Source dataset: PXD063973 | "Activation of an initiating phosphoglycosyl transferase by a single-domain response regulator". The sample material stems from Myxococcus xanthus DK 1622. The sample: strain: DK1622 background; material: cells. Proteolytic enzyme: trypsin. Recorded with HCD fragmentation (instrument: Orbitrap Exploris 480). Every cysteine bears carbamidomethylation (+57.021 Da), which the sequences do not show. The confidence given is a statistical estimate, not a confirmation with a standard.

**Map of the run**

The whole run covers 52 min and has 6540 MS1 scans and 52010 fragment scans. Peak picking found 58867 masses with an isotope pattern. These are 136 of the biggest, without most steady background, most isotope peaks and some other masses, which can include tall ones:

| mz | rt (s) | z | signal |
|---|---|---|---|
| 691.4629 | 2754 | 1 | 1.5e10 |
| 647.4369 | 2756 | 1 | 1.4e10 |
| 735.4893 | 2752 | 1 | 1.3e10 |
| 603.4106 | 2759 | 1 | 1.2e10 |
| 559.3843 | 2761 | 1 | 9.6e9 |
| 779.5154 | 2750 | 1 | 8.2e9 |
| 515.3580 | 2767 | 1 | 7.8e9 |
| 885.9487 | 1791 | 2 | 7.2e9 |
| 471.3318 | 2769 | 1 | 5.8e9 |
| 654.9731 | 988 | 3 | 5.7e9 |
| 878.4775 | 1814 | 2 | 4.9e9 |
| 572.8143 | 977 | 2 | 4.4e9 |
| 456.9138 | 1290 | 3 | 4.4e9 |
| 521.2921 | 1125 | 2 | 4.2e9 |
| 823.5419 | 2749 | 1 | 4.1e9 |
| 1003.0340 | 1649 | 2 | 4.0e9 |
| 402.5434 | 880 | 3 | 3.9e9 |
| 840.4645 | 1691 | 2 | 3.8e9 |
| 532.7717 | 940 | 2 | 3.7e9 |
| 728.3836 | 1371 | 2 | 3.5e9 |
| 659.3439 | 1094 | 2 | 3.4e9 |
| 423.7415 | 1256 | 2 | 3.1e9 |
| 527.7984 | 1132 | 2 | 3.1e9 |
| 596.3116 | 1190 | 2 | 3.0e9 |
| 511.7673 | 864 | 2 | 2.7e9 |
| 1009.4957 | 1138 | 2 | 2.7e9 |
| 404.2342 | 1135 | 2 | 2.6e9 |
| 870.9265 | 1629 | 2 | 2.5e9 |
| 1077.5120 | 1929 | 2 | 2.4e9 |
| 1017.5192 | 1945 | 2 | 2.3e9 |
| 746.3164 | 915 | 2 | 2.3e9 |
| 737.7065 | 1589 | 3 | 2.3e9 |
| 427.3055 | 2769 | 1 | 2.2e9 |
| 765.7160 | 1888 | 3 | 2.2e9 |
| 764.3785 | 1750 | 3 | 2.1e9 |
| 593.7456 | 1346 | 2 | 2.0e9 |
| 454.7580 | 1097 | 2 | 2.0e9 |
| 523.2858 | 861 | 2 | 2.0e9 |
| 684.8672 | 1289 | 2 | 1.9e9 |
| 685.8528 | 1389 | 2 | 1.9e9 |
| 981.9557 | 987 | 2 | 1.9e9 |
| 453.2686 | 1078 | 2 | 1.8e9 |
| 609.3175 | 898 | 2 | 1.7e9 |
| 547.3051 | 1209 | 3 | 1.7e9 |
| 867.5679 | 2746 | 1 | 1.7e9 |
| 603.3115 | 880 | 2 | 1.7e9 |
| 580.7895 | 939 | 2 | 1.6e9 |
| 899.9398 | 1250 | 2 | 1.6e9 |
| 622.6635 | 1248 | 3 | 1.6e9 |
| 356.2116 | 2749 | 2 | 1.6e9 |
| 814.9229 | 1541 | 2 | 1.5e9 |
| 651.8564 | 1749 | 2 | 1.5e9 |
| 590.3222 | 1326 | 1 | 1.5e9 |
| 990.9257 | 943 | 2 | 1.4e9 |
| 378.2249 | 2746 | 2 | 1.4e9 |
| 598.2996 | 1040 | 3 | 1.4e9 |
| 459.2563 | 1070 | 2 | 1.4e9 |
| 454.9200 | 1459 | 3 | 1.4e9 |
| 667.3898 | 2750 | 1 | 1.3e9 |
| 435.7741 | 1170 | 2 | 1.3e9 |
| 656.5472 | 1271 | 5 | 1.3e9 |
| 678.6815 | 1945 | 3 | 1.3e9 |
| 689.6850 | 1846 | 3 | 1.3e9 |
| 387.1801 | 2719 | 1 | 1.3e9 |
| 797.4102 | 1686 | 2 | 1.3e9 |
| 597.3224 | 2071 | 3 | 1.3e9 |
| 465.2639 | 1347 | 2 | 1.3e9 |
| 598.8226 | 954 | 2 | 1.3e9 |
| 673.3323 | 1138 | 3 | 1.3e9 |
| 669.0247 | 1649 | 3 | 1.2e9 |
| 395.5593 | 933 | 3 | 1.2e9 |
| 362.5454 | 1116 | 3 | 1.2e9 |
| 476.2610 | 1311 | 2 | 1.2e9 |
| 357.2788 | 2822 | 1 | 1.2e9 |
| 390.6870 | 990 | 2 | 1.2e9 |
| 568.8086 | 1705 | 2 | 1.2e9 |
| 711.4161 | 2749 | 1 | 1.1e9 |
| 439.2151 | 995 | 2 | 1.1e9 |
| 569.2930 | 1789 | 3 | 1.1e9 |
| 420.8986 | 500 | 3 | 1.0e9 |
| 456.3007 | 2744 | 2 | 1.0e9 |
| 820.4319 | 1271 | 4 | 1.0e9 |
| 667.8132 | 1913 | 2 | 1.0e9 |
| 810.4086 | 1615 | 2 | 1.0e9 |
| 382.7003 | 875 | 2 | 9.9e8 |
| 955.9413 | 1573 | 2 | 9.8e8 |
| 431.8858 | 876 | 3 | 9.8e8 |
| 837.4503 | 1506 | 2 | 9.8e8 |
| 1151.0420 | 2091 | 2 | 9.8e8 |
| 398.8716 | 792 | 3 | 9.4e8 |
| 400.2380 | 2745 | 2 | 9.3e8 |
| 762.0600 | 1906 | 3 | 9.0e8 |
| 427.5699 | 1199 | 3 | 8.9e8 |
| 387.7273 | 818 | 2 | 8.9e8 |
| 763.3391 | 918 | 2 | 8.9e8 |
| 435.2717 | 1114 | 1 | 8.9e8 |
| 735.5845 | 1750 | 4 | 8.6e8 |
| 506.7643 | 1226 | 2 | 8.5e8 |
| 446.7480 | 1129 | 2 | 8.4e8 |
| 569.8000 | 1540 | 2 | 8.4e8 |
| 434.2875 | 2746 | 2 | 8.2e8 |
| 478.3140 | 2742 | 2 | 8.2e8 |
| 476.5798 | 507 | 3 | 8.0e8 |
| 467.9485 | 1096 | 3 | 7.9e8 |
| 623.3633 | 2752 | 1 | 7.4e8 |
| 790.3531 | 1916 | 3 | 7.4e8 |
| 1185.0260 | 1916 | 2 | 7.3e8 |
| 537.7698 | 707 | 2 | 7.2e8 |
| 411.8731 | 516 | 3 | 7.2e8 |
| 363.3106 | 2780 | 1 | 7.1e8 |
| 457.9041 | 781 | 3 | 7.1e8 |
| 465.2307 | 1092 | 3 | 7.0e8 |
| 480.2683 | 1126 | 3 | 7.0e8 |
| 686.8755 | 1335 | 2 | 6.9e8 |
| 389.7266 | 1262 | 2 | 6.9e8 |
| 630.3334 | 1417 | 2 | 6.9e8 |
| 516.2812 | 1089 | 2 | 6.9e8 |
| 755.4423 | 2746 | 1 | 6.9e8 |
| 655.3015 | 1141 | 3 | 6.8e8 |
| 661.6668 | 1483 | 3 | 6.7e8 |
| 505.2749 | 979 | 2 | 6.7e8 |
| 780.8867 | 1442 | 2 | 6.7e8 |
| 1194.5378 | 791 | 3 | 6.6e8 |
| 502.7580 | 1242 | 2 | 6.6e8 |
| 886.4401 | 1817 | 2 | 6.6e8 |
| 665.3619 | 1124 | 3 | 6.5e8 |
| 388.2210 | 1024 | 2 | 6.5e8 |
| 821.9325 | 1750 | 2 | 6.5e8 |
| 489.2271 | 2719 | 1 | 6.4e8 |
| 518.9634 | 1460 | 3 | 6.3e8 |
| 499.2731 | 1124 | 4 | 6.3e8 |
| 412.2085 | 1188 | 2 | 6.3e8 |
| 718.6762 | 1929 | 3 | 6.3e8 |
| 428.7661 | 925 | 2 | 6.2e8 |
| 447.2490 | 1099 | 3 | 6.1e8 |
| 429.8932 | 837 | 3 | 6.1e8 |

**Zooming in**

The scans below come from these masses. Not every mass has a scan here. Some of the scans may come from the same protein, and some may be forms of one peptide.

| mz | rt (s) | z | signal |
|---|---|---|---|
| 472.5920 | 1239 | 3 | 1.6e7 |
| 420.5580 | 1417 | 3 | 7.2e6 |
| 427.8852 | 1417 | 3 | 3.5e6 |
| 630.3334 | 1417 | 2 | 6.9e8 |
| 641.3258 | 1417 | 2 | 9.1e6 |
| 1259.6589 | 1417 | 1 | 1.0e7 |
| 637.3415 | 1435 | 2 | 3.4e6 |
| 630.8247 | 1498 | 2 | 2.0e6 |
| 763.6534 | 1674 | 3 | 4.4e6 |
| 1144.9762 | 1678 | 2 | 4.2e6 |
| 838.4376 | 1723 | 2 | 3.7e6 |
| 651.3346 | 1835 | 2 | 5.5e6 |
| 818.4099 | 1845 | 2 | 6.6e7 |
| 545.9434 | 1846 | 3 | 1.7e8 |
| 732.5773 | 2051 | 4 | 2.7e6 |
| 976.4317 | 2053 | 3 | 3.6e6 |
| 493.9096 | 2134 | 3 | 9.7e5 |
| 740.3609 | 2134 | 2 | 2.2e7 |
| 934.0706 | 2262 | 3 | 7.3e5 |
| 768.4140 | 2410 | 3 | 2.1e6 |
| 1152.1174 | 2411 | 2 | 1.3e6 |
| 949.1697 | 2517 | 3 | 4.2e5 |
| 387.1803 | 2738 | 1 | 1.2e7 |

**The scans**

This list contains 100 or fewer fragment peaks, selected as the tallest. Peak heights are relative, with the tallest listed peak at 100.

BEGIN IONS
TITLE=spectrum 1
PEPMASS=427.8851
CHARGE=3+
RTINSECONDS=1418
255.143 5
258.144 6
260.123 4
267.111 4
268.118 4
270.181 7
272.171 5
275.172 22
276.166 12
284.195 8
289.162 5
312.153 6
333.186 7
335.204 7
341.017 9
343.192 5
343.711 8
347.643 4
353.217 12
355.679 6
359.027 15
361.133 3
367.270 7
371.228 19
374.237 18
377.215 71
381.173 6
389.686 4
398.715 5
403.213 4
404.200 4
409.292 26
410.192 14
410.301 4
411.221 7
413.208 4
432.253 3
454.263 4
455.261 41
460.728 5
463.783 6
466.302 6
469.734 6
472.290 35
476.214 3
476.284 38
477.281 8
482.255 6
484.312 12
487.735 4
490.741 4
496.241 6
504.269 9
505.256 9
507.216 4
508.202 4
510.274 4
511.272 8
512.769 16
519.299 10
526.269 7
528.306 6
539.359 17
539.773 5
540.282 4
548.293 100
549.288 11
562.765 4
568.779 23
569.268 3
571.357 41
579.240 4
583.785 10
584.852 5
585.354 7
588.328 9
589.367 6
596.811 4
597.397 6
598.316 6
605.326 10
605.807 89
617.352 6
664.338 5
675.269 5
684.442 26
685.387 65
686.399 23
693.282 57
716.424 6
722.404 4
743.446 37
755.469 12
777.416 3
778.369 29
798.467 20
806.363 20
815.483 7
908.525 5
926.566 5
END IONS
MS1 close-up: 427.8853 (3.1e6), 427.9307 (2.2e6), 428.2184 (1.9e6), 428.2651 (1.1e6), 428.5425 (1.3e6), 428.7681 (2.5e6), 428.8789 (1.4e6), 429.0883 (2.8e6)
Potential peptides:
1. ADADLANIVTTR, carrying a sodium ion in place of a proton (+21.982 Da) at an undetermined site, 90%
Protein: NADH-quinone oxidoreductase subunit B (nuoB, Q1D8S3)
Assignments: {"276.166": "y2", "377.215": "y3", "476.284": "y4", "508.202": "b5", "512.769": "y9²⁺", "548.293": "y10²⁺", "571.357": "y5-H2O", "579.240": "b6", "589.367": "y5", "605.807": "y11²⁺", "675.269": "b7-H2O", "693.282": "b7", "778.369": "a8", "806.363": "b8"}

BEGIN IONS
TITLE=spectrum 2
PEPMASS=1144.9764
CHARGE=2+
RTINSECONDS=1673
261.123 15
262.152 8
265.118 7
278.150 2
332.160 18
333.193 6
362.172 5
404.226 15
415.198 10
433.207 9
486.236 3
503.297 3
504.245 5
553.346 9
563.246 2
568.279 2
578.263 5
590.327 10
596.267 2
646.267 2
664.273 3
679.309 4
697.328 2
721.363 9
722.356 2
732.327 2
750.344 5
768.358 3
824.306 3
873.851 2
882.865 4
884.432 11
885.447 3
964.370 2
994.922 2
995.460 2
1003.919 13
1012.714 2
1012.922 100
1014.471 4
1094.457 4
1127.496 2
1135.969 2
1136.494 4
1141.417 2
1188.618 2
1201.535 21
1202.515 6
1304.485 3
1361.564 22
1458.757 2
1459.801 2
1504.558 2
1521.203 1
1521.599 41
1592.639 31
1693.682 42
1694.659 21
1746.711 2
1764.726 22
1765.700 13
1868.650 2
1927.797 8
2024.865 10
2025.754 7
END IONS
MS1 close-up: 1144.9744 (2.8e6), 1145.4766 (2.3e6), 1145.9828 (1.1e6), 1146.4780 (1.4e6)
Potential peptides:
1. TYPYATACCGMEYMSVAASR, 99%
Protein: NADH-quinone oxidoreductase subunit B (nuoB, Q1D8S3)
Assignments: {"261.123": "int YP", "262.152": "y2", "265.118": "b2", "332.160": "int PYA", "333.193": "y3", "362.172": "b3", "404.226": "y4", "433.207": "int PYAT", "503.297": "y5", "504.245": "int PYATA", "568.279": "a5", "578.263": "b5-H2O", "590.327": "y6", "596.267": "b5", "679.309": "b6-H2O", "697.328": "b6", "721.363": "y7", "750.344": "b7-H2O", "768.358": "b7", "873.851": "y16-H2O²⁺", "882.865": "y16²⁺", "884.432": "y8", "995.460": "y9-H2O", "1003.919": "y18-H2O²⁺", "1012.922": "y18²⁺", "1094.457": "y19²⁺", "1127.496": "y10-NH3", "1135.969": "p-H2O²⁺", "1201.535": "y11", "1361.564": "y12", "1504.558": "y13-NH3", "1521.599": "y13", "1592.639": "y14", "1693.682": "y15", "1746.711": "y16-H2O", "1764.726": "y16", "1927.797": "y17"}

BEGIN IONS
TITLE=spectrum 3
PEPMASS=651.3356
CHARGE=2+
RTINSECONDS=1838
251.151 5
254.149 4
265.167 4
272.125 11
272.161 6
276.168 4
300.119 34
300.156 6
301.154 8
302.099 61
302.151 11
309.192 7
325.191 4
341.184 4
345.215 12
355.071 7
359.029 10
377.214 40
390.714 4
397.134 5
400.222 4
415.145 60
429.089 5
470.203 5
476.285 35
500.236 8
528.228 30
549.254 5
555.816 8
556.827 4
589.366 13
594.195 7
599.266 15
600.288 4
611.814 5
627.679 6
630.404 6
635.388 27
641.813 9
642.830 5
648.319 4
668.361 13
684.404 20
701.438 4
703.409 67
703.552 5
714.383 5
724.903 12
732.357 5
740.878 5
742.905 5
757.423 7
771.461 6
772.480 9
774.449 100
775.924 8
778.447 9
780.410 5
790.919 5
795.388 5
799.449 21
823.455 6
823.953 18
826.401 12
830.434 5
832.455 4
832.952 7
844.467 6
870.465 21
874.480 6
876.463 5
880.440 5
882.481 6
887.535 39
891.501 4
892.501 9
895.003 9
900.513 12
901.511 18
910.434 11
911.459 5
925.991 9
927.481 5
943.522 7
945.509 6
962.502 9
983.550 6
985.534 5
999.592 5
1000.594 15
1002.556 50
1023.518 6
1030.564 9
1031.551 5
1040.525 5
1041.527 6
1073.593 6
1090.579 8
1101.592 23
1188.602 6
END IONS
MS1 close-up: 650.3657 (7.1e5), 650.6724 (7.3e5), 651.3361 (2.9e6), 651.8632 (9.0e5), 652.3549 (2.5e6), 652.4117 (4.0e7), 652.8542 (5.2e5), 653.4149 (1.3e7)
Against scan 1, the neutral mass is about 20.02 Da heavier. The peaks in common include scan 1's y2, y3, y4 and y5. Moved by the same mass: that scan's b5 to 528.228, b6 to 599.266, b8 to 826.401.
Potential peptides:
1. [+42.0106]-ADADLANIVTTR, 99%
Protein: NADH-quinone oxidoreductase subunit B (nuoB, Q1D8S3)
Assignments: {"272.125": "a3", "276.168": "y2", "300.119": "b3", "300.156": "int ADL", "302.099": "int DAD", "377.214": "y3", "397.134": "b4-H2O", "415.145": "b4", "476.285": "y4", "500.236": "a5", "528.228": "b5", "589.366": "y5", "599.266": "b6", "642.830": "p-NH3²⁺", "703.409": "y6", "757.423": "y7-NH3", "774.449": "y7", "826.401": "b8", "887.535": "y8", "985.534": "y9-NH3", "1002.556": "y9", "1073.593": "y10"}

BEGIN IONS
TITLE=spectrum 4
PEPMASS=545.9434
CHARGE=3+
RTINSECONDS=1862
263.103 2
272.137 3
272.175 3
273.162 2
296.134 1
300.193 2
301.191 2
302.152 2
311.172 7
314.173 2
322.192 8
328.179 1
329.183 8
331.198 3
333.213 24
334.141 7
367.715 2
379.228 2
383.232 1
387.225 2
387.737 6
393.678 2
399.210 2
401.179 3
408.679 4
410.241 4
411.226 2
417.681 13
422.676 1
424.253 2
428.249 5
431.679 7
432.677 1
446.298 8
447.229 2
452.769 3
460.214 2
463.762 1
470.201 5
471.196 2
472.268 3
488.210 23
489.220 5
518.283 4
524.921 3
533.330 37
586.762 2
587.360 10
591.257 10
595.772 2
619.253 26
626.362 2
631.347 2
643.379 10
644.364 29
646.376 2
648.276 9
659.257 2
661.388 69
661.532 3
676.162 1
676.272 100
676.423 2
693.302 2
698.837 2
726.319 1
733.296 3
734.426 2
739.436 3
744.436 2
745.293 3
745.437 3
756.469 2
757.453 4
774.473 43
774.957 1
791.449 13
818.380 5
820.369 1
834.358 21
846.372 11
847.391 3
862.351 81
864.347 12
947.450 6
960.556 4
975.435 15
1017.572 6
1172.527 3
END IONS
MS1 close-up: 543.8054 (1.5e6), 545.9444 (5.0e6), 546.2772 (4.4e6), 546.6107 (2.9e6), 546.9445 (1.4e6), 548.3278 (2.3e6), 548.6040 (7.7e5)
Potential peptides:
1. RDESMGWLQSIVSK, 99%
Protein: NADH-quinone oxidoreductase subunit B (nuoB, Q1D8S3)
Assignments: {"272.137": "b2", "300.193": "int SIV", "311.172": "int LQS-H2O", "322.192": "y6-H2O²⁺", "329.183": "int LQS", "331.198": "y6²⁺", "333.213": "y3", "379.228": "y7-NH3²⁺", "387.225": "int SIVS", "387.737": "y7²⁺", "401.179": "b3", "422.676": "b7-H2O²⁺", "428.249": "int QSIV", "431.679": "b7²⁺", "446.298": "y4", "460.214": "a4", "470.201": "b4-H2O", "472.268": "y8-NH3²⁺", "488.210": "b4", "533.330": "y5", "586.762": "b10-H2O²⁺", "591.257": "a5", "595.772": "b10²⁺", "619.253": "b5", "643.379": "y6-H2O", "644.364": "y6-NH3", "648.276": "a6", "661.388": "y6", "676.272": "b6", "756.469": "y7-H2O", "757.453": "y7-NH3", "774.473": "y7", "834.358": "a7", "862.351": "b7", "960.556": "y8", "975.435": "b8", "1017.572": "y9", "1172.527": "b10-H2O"}

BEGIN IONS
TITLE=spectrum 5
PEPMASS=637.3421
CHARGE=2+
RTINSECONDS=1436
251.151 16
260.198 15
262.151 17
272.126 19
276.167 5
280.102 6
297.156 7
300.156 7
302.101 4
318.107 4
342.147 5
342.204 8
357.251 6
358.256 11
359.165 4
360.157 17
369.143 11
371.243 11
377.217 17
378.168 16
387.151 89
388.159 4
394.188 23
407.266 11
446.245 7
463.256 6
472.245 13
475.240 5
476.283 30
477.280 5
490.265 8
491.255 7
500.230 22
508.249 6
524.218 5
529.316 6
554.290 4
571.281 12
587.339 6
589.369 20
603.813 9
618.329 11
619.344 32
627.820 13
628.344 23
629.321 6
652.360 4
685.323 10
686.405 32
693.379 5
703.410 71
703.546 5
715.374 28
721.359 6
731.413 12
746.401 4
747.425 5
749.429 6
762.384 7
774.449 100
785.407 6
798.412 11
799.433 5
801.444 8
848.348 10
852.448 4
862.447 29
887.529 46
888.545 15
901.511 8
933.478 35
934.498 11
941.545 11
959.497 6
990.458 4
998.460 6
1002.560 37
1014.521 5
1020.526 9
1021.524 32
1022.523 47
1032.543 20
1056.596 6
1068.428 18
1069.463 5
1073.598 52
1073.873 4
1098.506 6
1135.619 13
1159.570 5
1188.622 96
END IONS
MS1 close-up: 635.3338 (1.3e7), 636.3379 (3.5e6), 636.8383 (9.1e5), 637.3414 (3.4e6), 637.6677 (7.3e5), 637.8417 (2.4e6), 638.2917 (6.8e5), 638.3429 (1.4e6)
Potential peptides: unknown

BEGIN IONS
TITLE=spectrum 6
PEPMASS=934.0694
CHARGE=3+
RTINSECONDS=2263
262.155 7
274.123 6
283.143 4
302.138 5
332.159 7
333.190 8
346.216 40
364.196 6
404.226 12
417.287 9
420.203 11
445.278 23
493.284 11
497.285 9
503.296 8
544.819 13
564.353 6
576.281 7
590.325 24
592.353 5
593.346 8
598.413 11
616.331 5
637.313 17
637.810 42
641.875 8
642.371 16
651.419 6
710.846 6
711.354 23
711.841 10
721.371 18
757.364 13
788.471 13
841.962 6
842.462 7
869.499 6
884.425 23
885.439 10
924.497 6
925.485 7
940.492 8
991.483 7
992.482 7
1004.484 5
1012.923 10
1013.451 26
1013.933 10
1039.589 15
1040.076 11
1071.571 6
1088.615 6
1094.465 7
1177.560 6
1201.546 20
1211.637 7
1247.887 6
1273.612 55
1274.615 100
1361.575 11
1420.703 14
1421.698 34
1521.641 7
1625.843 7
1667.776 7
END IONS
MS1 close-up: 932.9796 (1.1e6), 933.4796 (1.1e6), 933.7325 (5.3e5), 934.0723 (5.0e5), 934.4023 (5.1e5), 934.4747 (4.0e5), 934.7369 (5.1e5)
Potential peptides:
1. YSLFTYPYATACCGMEYMSVAASR with an M+1 precursor, 90%
Protein: NADH-quinone oxidoreductase subunit B (nuoB, Q1D8S3)
Assignments: {"262.155": "y2", "333.190": "y3", "364.196": "b3", "404.226": "y4", "503.296": "y5", "590.325": "y6", "721.371": "y7", "757.364": "b6-H2O", "884.425": "y8", "1012.923": "y18²⁺", "1094.465": "y19²⁺", "1201.546": "y11", "1361.575": "y12"}

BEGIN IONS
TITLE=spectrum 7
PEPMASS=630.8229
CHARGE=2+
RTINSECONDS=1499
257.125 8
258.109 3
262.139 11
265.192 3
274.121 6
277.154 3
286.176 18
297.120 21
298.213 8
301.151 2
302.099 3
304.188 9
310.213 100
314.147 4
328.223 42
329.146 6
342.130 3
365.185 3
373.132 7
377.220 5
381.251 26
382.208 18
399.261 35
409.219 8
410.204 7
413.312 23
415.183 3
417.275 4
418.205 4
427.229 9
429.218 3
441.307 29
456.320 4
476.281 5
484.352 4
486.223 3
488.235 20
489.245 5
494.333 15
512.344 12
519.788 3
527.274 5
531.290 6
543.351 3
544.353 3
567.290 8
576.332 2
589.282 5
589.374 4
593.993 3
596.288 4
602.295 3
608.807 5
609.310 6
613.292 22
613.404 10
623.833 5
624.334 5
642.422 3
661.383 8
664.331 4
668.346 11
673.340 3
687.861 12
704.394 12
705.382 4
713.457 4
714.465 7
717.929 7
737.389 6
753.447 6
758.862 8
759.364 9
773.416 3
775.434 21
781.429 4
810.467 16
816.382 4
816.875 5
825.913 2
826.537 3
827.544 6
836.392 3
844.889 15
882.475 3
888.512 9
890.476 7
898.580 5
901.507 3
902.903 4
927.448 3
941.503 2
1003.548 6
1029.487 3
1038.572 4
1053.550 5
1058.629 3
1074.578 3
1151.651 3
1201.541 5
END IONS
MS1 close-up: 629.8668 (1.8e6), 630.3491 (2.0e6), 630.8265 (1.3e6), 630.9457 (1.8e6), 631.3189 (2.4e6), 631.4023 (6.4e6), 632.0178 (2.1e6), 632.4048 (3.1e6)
Against scan 1, the neutral mass is about 21.00 Da lighter. Recurring here: scan 1's y3, y4 and y5.
Potential peptides:
1. ADADLAN[+0.9840]IVTTR, 90%
Protein: NADH-quinone oxidoreductase subunit B (nuoB, Q1D8S3)
Assignments: {"258.109": "b3", "373.132": "b4", "377.220": "y3", "476.281": "y4", "486.223": "b5", "589.374": "y5", "704.394": "y6", "775.434": "y7", "888.512": "y8", "1003.548": "y9", "1074.578": "y10"}

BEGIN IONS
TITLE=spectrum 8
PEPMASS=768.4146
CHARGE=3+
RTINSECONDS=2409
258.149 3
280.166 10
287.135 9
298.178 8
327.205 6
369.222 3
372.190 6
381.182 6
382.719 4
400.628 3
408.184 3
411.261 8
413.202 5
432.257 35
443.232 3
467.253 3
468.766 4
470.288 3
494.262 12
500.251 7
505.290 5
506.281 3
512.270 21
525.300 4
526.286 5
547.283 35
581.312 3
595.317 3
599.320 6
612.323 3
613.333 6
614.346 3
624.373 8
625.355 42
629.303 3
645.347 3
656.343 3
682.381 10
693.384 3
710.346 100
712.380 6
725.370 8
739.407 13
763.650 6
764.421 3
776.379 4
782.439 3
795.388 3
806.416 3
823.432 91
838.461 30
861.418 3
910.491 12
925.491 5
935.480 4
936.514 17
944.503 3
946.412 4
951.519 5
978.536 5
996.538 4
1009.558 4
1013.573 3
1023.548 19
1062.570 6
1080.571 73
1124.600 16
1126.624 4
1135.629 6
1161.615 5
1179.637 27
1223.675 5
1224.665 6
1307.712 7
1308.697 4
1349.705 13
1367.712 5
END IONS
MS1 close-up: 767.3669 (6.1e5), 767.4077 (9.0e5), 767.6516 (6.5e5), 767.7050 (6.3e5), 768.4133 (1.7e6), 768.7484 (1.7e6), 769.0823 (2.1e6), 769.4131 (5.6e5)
Potential peptides:
1. VDPSLLGGVSAQVGSILYDGSIR, 99%
Protein: ATP synthase subunit delta (atpH, Q1CWT4)
Assignments: {"280.166": "int PSL-H2O", "287.135": "int SAQ", "298.178": "int PSL", "327.205": "int LGGV", "372.190": "int QVGS", "381.182": "b4-H2O", "411.261": "int PSLL", "413.202": "int DPSL", "432.257": "y4", "468.766": "y8²⁺", "494.262": "b5-H2O", "512.270": "b5", "525.300": "int PSLLGG", "547.283": "y5", "581.312": "y11-H2O²⁺", "625.355": "b6", "645.347": "y12-H2O²⁺", "682.381": "b7", "710.346": "y6", "739.407": "b8", "806.416": "y7-NH3", "823.432": "y7", "838.461": "b9", "925.491": "b10", "936.514": "y8", "944.503": "y19-NH3²⁺", "978.536": "b11-H2O", "996.538": "b11", "1023.548": "y9", "1062.570": "y10-H2O", "1080.571": "y10", "1124.600": "b12", "1161.615": "y11-H2O", "1179.637": "y11", "1223.675": "b13", "1307.712": "y12", "1349.705": "b15-H2O", "1367.712": "b15"}

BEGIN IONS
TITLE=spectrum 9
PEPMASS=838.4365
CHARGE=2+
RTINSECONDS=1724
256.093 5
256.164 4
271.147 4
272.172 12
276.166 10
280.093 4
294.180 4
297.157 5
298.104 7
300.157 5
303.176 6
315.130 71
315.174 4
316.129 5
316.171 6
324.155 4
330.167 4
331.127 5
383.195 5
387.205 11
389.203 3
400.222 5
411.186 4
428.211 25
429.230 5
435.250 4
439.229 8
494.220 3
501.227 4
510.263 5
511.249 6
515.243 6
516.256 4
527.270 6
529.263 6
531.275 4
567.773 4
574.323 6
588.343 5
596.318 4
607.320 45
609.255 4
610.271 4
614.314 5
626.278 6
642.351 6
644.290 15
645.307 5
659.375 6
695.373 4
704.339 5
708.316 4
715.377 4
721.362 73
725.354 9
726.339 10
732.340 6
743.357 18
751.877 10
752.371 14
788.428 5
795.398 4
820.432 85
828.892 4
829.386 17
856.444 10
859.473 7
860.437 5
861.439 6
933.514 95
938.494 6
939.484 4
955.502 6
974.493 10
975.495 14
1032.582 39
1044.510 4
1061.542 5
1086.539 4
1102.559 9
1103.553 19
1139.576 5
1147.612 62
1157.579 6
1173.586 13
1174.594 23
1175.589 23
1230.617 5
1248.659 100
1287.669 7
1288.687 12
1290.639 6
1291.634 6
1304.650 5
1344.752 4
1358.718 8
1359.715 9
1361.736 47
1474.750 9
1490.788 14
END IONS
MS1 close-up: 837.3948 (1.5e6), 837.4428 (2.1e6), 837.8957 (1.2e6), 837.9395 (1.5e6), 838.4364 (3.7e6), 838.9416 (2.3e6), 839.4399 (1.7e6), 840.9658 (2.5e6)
Potential peptides:
1. NAELTDVLVNPAYTR, 99%
Protein: ATP synthase subunit delta (atpH, Q1CWT4)
Assignments: {"276.166": "y2", "298.104": "b3-NH3", "315.130": "b3", "330.167": "int LTD", "400.222": "a4", "411.186": "b4-NH3", "428.211": "b4", "439.229": "y3", "510.263": "y4", "511.249": "b5-H2O", "529.263": "b5", "607.320": "y5", "626.278": "b6-H2O", "644.290": "b6", "704.339": "y6-NH3", "721.362": "y6", "725.354": "b7-H2O", "743.357": "b7", "820.432": "y7", "856.444": "b8", "933.514": "y8", "955.502": "b9", "1032.582": "y9", "1147.612": "y10", "1248.659": "y11", "1361.736": "y12", "1490.788": "y13"}

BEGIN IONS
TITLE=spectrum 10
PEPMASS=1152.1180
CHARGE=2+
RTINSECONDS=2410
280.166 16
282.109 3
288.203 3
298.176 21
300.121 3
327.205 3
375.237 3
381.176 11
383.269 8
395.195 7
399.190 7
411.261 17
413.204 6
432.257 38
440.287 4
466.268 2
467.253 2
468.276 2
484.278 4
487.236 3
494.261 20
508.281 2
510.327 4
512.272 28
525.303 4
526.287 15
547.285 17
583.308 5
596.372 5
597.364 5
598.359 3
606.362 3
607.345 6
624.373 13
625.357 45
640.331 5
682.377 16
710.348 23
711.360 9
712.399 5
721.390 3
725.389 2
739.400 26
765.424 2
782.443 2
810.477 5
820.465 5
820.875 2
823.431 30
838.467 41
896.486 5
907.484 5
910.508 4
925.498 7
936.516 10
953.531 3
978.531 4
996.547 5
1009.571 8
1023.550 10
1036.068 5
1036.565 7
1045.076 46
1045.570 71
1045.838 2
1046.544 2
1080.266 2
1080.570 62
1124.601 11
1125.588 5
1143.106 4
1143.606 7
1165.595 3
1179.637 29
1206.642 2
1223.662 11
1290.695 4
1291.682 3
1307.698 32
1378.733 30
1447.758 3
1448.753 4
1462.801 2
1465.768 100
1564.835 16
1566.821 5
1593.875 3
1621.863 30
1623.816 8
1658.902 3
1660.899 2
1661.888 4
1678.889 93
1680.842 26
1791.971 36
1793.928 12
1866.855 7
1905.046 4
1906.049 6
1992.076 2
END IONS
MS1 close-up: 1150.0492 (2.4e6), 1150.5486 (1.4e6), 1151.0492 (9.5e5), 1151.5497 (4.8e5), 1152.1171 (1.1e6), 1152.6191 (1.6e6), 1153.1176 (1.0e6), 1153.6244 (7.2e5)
Same neutral mass as scan 8, in a different charge state and at about the same time. The peaks in common include scan 8's y5, y6, y7, y8, y9, y10, y11 and y12.
Potential peptides:
1. VDPSLLGGVSAQVGSILYDGSIR, 99%
Protein: ATP synthase subunit delta (atpH, Q1CWT4)
Assignments: {"280.166": "int PSL-H2O", "282.109": "int DPS-H2O", "288.203": "y2", "298.176": "int PSL", "300.121": "int DPS", "327.205": "int LGGV", "375.237": "y3", "381.176": "b4-H2O", "399.190": "b4", "411.261": "int PSLL", "413.204": "int DPSL", "432.257": "y4", "484.278": "a5", "494.261": "b5-H2O", "512.272": "b5", "525.303": "int PSLLGG", "547.285": "y5", "597.364": "a6", "607.345": "b6-H2O", "625.357": "b6", "682.377": "b7", "710.348": "y6", "721.390": "b8-H2O", "739.400": "b8", "810.477": "a9", "820.465": "b9-H2O", "823.431": "y7", "838.467": "b9", "896.486": "y18²⁺", "907.484": "b10-H2O", "925.498": "b10", "936.516": "y8", "978.531": "b11-H2O", "996.547": "b11", "1023.550": "y9", "1036.068": "y21-H2O²⁺", "1036.565": "y21-NH3²⁺", "1045.076": "y21²⁺", "1045.570": "y21²⁺ isotope", "1080.570": "y10", "1124.601": "b12", "1143.106": "p-H2O²⁺", "1143.606": "p-NH3²⁺", "1179.637": "y11", "1206.642": "b13-NH3", "1223.662": "b13", "1307.698": "y12", "1378.733": "y13", "1447.758": "y14-H2O", "1448.753": "y14-NH3", "1462.801": "b16-H2O", "1465.768": "y14", "1564.835": "y15", "1593.875": "b17", "1621.863": "y16", "1678.889": "y17", "1791.971": "y18", "1905.046": "y19", "1906.049": "y19 isotope", "1992.076": "y20"}

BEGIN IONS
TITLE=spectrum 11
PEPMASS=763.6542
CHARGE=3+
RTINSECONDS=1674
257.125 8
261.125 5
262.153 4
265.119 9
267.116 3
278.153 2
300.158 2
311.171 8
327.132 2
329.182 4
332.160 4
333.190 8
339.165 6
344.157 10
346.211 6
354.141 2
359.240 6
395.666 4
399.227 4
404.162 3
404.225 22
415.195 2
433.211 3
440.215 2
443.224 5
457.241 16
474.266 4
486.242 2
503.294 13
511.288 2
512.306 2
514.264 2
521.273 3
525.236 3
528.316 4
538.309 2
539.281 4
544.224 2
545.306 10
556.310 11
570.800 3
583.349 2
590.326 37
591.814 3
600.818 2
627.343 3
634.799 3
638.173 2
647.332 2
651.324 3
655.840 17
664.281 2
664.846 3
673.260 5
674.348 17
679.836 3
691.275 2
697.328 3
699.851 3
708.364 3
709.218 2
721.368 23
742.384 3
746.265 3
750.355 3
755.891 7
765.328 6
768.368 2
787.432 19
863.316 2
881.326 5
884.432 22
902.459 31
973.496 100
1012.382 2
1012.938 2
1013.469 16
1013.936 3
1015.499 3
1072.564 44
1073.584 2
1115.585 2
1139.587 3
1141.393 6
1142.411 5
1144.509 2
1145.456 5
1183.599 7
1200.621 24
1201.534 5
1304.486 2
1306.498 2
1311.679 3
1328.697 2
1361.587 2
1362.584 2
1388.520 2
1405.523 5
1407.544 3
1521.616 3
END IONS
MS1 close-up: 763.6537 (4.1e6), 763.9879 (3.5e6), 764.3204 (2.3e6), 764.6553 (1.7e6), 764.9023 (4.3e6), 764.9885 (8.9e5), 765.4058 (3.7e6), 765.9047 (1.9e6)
The same neutral mass as scan 2, at another charge and at about the same time. Recurring here: scan 2's y5, y6, y7, y8, y11, y12, y13 and y18²⁺.
Potential peptides:
1. TYPYATACCGMEYMSVAASR, 99%
Protein: NADH-quinone oxidoreductase subunit B (nuoB, Q1D8S3)
Assignments: {"262.153": "y2", "265.119": "b2", "329.182": "int SVAA", "332.160": "int PYA", "333.190": "y3", "344.157": "b3-H2O", "404.162": "int ATAC", "404.225": "y4", "433.211": "int PYAT", "503.294": "y5", "525.236": "b4", "590.326": "y6", "664.281": "int PYATAC", "697.328": "b6", "721.368": "y7", "750.355": "b7-H2O", "768.368": "b7", "884.432": "y8", "1012.938": "y18²⁺", "1013.469": "y9", "1144.509": "y10", "1145.456": "b10", "1201.534": "y11", "1361.587": "y12", "1362.584": "y12 isotope", "1405.523": "b12", "1521.616": "y13"}

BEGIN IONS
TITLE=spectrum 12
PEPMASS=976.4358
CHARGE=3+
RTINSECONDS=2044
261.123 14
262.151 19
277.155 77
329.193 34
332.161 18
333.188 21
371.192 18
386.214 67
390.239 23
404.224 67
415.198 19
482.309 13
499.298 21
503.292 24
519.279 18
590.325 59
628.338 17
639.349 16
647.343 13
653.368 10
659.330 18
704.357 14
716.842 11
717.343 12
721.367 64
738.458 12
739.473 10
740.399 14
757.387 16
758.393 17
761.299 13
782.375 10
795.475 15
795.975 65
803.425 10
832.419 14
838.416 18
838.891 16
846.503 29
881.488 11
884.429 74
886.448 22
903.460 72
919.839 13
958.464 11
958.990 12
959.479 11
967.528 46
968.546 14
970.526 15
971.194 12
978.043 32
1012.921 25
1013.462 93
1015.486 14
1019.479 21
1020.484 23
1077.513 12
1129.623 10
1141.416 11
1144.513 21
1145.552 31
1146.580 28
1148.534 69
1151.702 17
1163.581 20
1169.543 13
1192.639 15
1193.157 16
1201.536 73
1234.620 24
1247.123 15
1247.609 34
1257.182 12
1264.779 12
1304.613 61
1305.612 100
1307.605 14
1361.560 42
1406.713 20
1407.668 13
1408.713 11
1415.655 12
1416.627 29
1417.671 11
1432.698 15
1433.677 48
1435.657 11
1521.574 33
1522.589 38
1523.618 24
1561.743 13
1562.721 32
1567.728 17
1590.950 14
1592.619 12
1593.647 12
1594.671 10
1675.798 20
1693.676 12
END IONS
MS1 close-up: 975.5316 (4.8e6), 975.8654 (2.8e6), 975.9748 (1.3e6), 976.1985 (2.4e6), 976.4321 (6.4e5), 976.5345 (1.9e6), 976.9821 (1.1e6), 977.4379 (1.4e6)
Against scan 11, the neutral mass is about 638.34 Da heavier. Recurring here: scan 11's y6, y7, y8, y9, y10, y11, y12 and y18²⁺. Shifted by that mass: scan 11's b2 to 903.460 (b7 here), b4 to 1163.581 (b9 here), b7 to 1406.713 (b12 here).
Potential peptides:
1. KYSLFTYPYATACCGMEYMSVAASR, 99%
Protein: NADH-quinone oxidoreductase subunit B (nuoB, Q1D8S3)
Assignments: {"262.151": "y2", "332.161": "int PYA", "333.188": "y3", "386.214": "y4-H2O", "404.224": "y4", "503.292": "y5", "590.325": "y6", "639.349": "b5", "659.330": "b11-H2O²⁺", "721.367": "y7", "740.399": "b6", "761.299": "y13²⁺", "884.429": "y8", "903.460": "b7", "1012.921": "y18²⁺", "1013.462": "y9", "1144.513": "y10", "1145.552": "b9-H2O", "1163.581": "b9", "1201.536": "y11", "1234.620": "b10", "1361.560": "y12", "1406.713": "b12", "1592.619": "y14", "1693.676": "y15"}
Further peaks fit a co-eluting peptide: YLLEQGVEDFEELGPGR/2 at m/z 975.98, with b2 277.155, y3 329.193, b3 390.239, y5 499.298, b4 519.279, y6 628.338, b5 647.343, b6 704.357, y7 757.387, b7 803.425, y9 1019.479, y12 1304.613

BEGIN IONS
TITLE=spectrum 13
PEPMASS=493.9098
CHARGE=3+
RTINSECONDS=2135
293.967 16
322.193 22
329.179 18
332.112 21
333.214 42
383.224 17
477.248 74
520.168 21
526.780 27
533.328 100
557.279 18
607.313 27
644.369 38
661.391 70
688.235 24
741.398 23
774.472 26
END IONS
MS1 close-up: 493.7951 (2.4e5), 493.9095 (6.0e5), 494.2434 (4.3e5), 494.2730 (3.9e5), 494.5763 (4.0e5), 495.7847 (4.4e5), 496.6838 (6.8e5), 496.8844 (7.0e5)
Against scan 4, the neutral mass is about 156.10 Da lighter. Shared peaks include that scan's y3, y5, y6 and y7. Shifted by that mass: that scan's b4 to 332.112 (b3 here), b6 to 520.168 (b5 here).
Potential peptides:
1. DESMGWLQSIVSK, 99%
Protein: NADH-quinone oxidoreductase subunit B (nuoB, Q1D8S3)
Assignments: {"322.193": "y6-H2O²⁺", "332.112": "b3", "333.214": "y3", "520.168": "b5", "533.328": "y5", "644.369": "y6-NH3", "661.391": "y6", "688.235": "b6-H2O", "774.472": "y7"}

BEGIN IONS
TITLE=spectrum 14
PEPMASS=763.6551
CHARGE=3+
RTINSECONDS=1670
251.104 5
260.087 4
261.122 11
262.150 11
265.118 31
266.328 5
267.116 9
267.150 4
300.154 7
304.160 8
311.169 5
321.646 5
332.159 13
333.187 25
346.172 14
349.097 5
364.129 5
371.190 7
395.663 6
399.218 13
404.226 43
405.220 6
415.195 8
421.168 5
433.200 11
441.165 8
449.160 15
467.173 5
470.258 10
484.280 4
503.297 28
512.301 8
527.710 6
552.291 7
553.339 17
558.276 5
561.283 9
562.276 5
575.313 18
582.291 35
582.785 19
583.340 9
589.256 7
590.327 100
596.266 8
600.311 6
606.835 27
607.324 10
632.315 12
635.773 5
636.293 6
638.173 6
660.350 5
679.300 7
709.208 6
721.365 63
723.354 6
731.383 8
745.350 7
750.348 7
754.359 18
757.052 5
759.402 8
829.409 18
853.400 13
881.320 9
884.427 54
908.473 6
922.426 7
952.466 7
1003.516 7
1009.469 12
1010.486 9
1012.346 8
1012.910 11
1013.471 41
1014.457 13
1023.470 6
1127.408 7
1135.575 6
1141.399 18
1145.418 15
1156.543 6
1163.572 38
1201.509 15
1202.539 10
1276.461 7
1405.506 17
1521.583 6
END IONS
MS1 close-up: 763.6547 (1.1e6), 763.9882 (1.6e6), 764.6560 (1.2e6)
The same precursor as scan 11 and at about the same time. Recurring here: that scan's y3, y4, y5, y6, y7, y8, y9 and y13.
Potential peptides:
1. TYPYATACCGMEYMSVAASR, 99%
Protein: NADH-quinone oxidoreductase subunit B (nuoB, Q1D8S3)
Assignments: {"261.122": "int YP", "262.150": "y2", "265.118": "b2", "332.159": "int PYA", "333.187": "y3", "349.097": "int CGM", "404.226": "y4", "503.297": "y5", "590.327": "y6", "596.266": "b5", "679.300": "b6-H2O", "721.365": "y7", "750.348": "b7-H2O", "884.427": "y8", "1012.910": "y18²⁺", "1013.471": "y9", "1127.408": "b10-H2O", "1145.418": "b10", "1276.461": "b11", "1405.506": "b12", "1521.583": "y13"}

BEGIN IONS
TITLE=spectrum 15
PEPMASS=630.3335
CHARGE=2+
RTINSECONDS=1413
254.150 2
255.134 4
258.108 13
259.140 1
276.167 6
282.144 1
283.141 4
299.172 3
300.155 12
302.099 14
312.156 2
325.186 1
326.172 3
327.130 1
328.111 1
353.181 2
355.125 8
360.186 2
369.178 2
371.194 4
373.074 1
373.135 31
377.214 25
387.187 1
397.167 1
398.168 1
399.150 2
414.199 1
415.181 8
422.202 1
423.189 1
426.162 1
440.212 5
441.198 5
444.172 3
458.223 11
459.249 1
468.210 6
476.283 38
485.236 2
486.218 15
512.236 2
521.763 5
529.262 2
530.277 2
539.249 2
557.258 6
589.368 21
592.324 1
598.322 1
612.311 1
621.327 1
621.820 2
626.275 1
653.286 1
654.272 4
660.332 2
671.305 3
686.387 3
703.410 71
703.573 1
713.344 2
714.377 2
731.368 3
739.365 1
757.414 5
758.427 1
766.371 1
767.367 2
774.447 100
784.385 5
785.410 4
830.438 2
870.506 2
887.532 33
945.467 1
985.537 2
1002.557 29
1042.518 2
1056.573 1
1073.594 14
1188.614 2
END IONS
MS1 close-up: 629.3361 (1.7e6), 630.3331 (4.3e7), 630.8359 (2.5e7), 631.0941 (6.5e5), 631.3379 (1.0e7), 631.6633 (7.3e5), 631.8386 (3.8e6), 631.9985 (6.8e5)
Relative to scan 7, this peptide measures about 0.98 Da lighter. Shared peaks include scan 7's b3, b4, b5, y3, y4 and y5. Moved by the same mass: that scan's y6 to 703.410, y7 to 774.447, y8 to 887.532, y9 to 1002.557, y10 to 1073.594.
Potential peptides:
1. ADADLANIVTTR, 99%
Protein: NADH-quinone oxidoreductase subunit B (nuoB, Q1D8S3)
Assignments: {"258.108": "b3", "259.140": "y2-NH3", "276.167": "y2", "299.172": "int LAN", "300.155": "int ADL", "302.099": "int DAD", "355.125": "b4-H2O", "360.186": "y3-NH3", "371.194": "int ADLA", "373.135": "b4", "377.214": "y3", "414.199": "int DLAN", "415.181": "int DADL", "458.223": "a5", "468.210": "b5-H2O", "476.283": "y4", "486.218": "b5", "529.262": "a6", "539.249": "b6-H2O", "557.258": "b6", "589.368": "y5", "621.327": "p-H2O²⁺", "621.820": "p-NH3²⁺", "653.286": "b7-H2O", "654.272": "b7-NH3", "671.305": "b7", "686.387": "y6-NH3", "703.410": "y6", "757.414": "y7-NH3", "766.371": "b8-H2O", "774.447": "y7", "784.385": "b8", "870.506": "y8-NH3", "887.532": "y8", "985.537": "y9-NH3", "1002.557": "y9", "1056.573": "y10-NH3", "1073.594": "y10", "1188.614": "y11"}

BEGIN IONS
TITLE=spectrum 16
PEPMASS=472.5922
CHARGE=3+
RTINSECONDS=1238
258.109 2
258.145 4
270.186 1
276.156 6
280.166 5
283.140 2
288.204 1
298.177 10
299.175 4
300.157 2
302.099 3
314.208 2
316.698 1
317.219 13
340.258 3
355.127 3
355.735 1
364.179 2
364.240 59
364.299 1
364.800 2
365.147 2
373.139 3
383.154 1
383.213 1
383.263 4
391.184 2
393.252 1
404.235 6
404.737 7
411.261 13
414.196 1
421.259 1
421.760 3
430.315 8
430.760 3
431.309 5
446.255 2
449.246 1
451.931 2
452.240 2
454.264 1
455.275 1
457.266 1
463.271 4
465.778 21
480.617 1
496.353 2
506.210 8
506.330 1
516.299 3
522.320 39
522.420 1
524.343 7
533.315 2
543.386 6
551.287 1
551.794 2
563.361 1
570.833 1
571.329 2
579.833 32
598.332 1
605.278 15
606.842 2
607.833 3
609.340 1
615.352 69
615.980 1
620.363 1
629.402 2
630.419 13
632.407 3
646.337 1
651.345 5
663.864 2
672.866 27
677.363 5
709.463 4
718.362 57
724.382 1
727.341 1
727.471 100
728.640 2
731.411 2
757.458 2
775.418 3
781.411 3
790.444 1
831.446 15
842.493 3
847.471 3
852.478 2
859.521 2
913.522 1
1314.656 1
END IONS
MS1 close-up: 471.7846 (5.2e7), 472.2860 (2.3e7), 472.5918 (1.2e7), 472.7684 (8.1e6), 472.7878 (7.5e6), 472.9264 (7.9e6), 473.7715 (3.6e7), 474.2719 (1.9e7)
Compared with scan 15, the neutral mass is about 156.10 Da heavier. Shared peaks include that scan's b3 and b4. Moved by the same mass: scan 15's y3 to 533.315 (y4 here).
Potential peptides:
1. ADADLANIVTTRR, 99%
Protein: NADH-quinone oxidoreductase subunit B (nuoB, Q1D8S3)
Assignments: {"258.109": "b3", "300.157": "int ADL", "302.099": "int DAD", "314.208": "int IVT", "316.698": "y5²⁺", "355.127": "b4-H2O", "373.139": "b4", "414.196": "int DLAN", "457.266": "y8-NH3²⁺", "465.778": "y8²⁺", "522.320": "y9²⁺", "533.315": "y4", "570.833": "y10-H2O²⁺", "579.833": "y10²⁺", "606.842": "y11-NH3²⁺", "615.352": "y11²⁺", "663.864": "y12-H2O²⁺", "672.866": "y12²⁺", "913.522": "y8-NH3"}
Further peaks fit a co-eluting peptide: ILLVDDEK/2 at m/z 472.77, with y2 276.156, b3 340.258, y3 391.184, y4 506.210, y5 605.278, y6 718.362, y7 831.446

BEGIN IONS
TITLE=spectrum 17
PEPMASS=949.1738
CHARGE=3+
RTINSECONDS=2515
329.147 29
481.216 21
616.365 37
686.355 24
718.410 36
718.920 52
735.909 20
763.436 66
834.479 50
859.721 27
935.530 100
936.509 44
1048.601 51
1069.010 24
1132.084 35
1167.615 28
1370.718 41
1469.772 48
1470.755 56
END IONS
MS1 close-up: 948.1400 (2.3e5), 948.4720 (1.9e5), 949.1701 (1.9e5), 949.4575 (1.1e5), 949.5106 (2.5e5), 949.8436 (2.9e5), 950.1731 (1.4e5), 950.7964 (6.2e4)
Potential peptides:
1. ALLDVASEAGRTDAVAEQLTAFADVIAK, 90%
Protein: ATP synthase subunit delta (atpH, Q1CWT4)
Assignments: {"329.147": "int AEQ", "616.365": "y6", "763.436": "y7", "834.479": "y8", "935.530": "y9", "1048.601": "y10", "1132.084": "y22²⁺", "1167.615": "y23²⁺", "1370.718": "b14", "1469.772": "b15"}

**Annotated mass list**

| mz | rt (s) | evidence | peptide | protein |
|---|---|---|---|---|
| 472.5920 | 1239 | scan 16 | ADADLANIVTTRR | nuoB |
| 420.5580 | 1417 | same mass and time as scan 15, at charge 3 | ADADLANIVTTR | nuoB |
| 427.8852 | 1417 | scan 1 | ADADLANIVTTR + a sodium ion in place of a proton (+21.982 Da) (site open) | nuoB |
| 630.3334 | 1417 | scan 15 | ADADLANIVTTR | nuoB |
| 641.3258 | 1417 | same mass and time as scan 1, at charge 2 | ADADLANIVTTR with a sodium ion in place of a proton (+21.982 Da); the site is not settled | nuoB |
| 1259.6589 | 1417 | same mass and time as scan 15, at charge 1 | ADADLANIVTTR | nuoB |
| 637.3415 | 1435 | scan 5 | unlabelled | - |
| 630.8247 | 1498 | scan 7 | ADADLAN[+0.9840]IVTTR | nuoB |
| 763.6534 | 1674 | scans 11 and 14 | TYPYATACCGMEYMSVAASR | nuoB |
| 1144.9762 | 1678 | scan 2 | TYPYATACCGMEYMSVAASR | nuoB |
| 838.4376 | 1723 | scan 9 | NAELTDVLVNPAYTR | atpH |
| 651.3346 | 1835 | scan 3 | [+42.0106]-ADADLANIVTTR | nuoB |
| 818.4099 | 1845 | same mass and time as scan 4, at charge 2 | RDESMGWLQSIVSK | nuoB |
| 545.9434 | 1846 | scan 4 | RDESMGWLQSIVSK | nuoB |
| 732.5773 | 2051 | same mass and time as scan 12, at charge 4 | KYSLFTYPYATACCGMEYMSVAASR | nuoB |
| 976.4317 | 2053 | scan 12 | KYSLFTYPYATACCGMEYMSVAASR | nuoB |
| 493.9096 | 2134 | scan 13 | DESMGWLQSIVSK | nuoB |
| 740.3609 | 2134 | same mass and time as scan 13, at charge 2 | DESMGWLQSIVSK | nuoB |
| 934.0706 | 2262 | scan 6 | YSLFTYPYATACCGMEYMSVAASR with an M+1 precursor | nuoB |
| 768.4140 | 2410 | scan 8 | VDPSLLGGVSAQVGSILYDGSIR | atpH |
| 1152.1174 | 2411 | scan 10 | VDPSLLGGVSAQVGSILYDGSIR | atpH |
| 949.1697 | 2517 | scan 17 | ALLDVASEAGRTDAVAEQLTAFADVIAK | atpH |
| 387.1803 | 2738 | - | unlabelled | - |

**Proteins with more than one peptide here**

- Scans 1, 2, 3, 4, 6, 7, 11, 12, 13, 14, 15 and 16: 7 peptides of NADH-quinone oxidoreductase subunit B (nuoB, Q1D8S3). These scans cover residues 2-27 and 34-58 of its 187 residues.
- Scans 8, 9, 10 and 17: 3 peptides of ATP synthase subunit delta (atpH, Q1CWT4). These scans cover residues 13-55 and 147-169 of its 182 residues.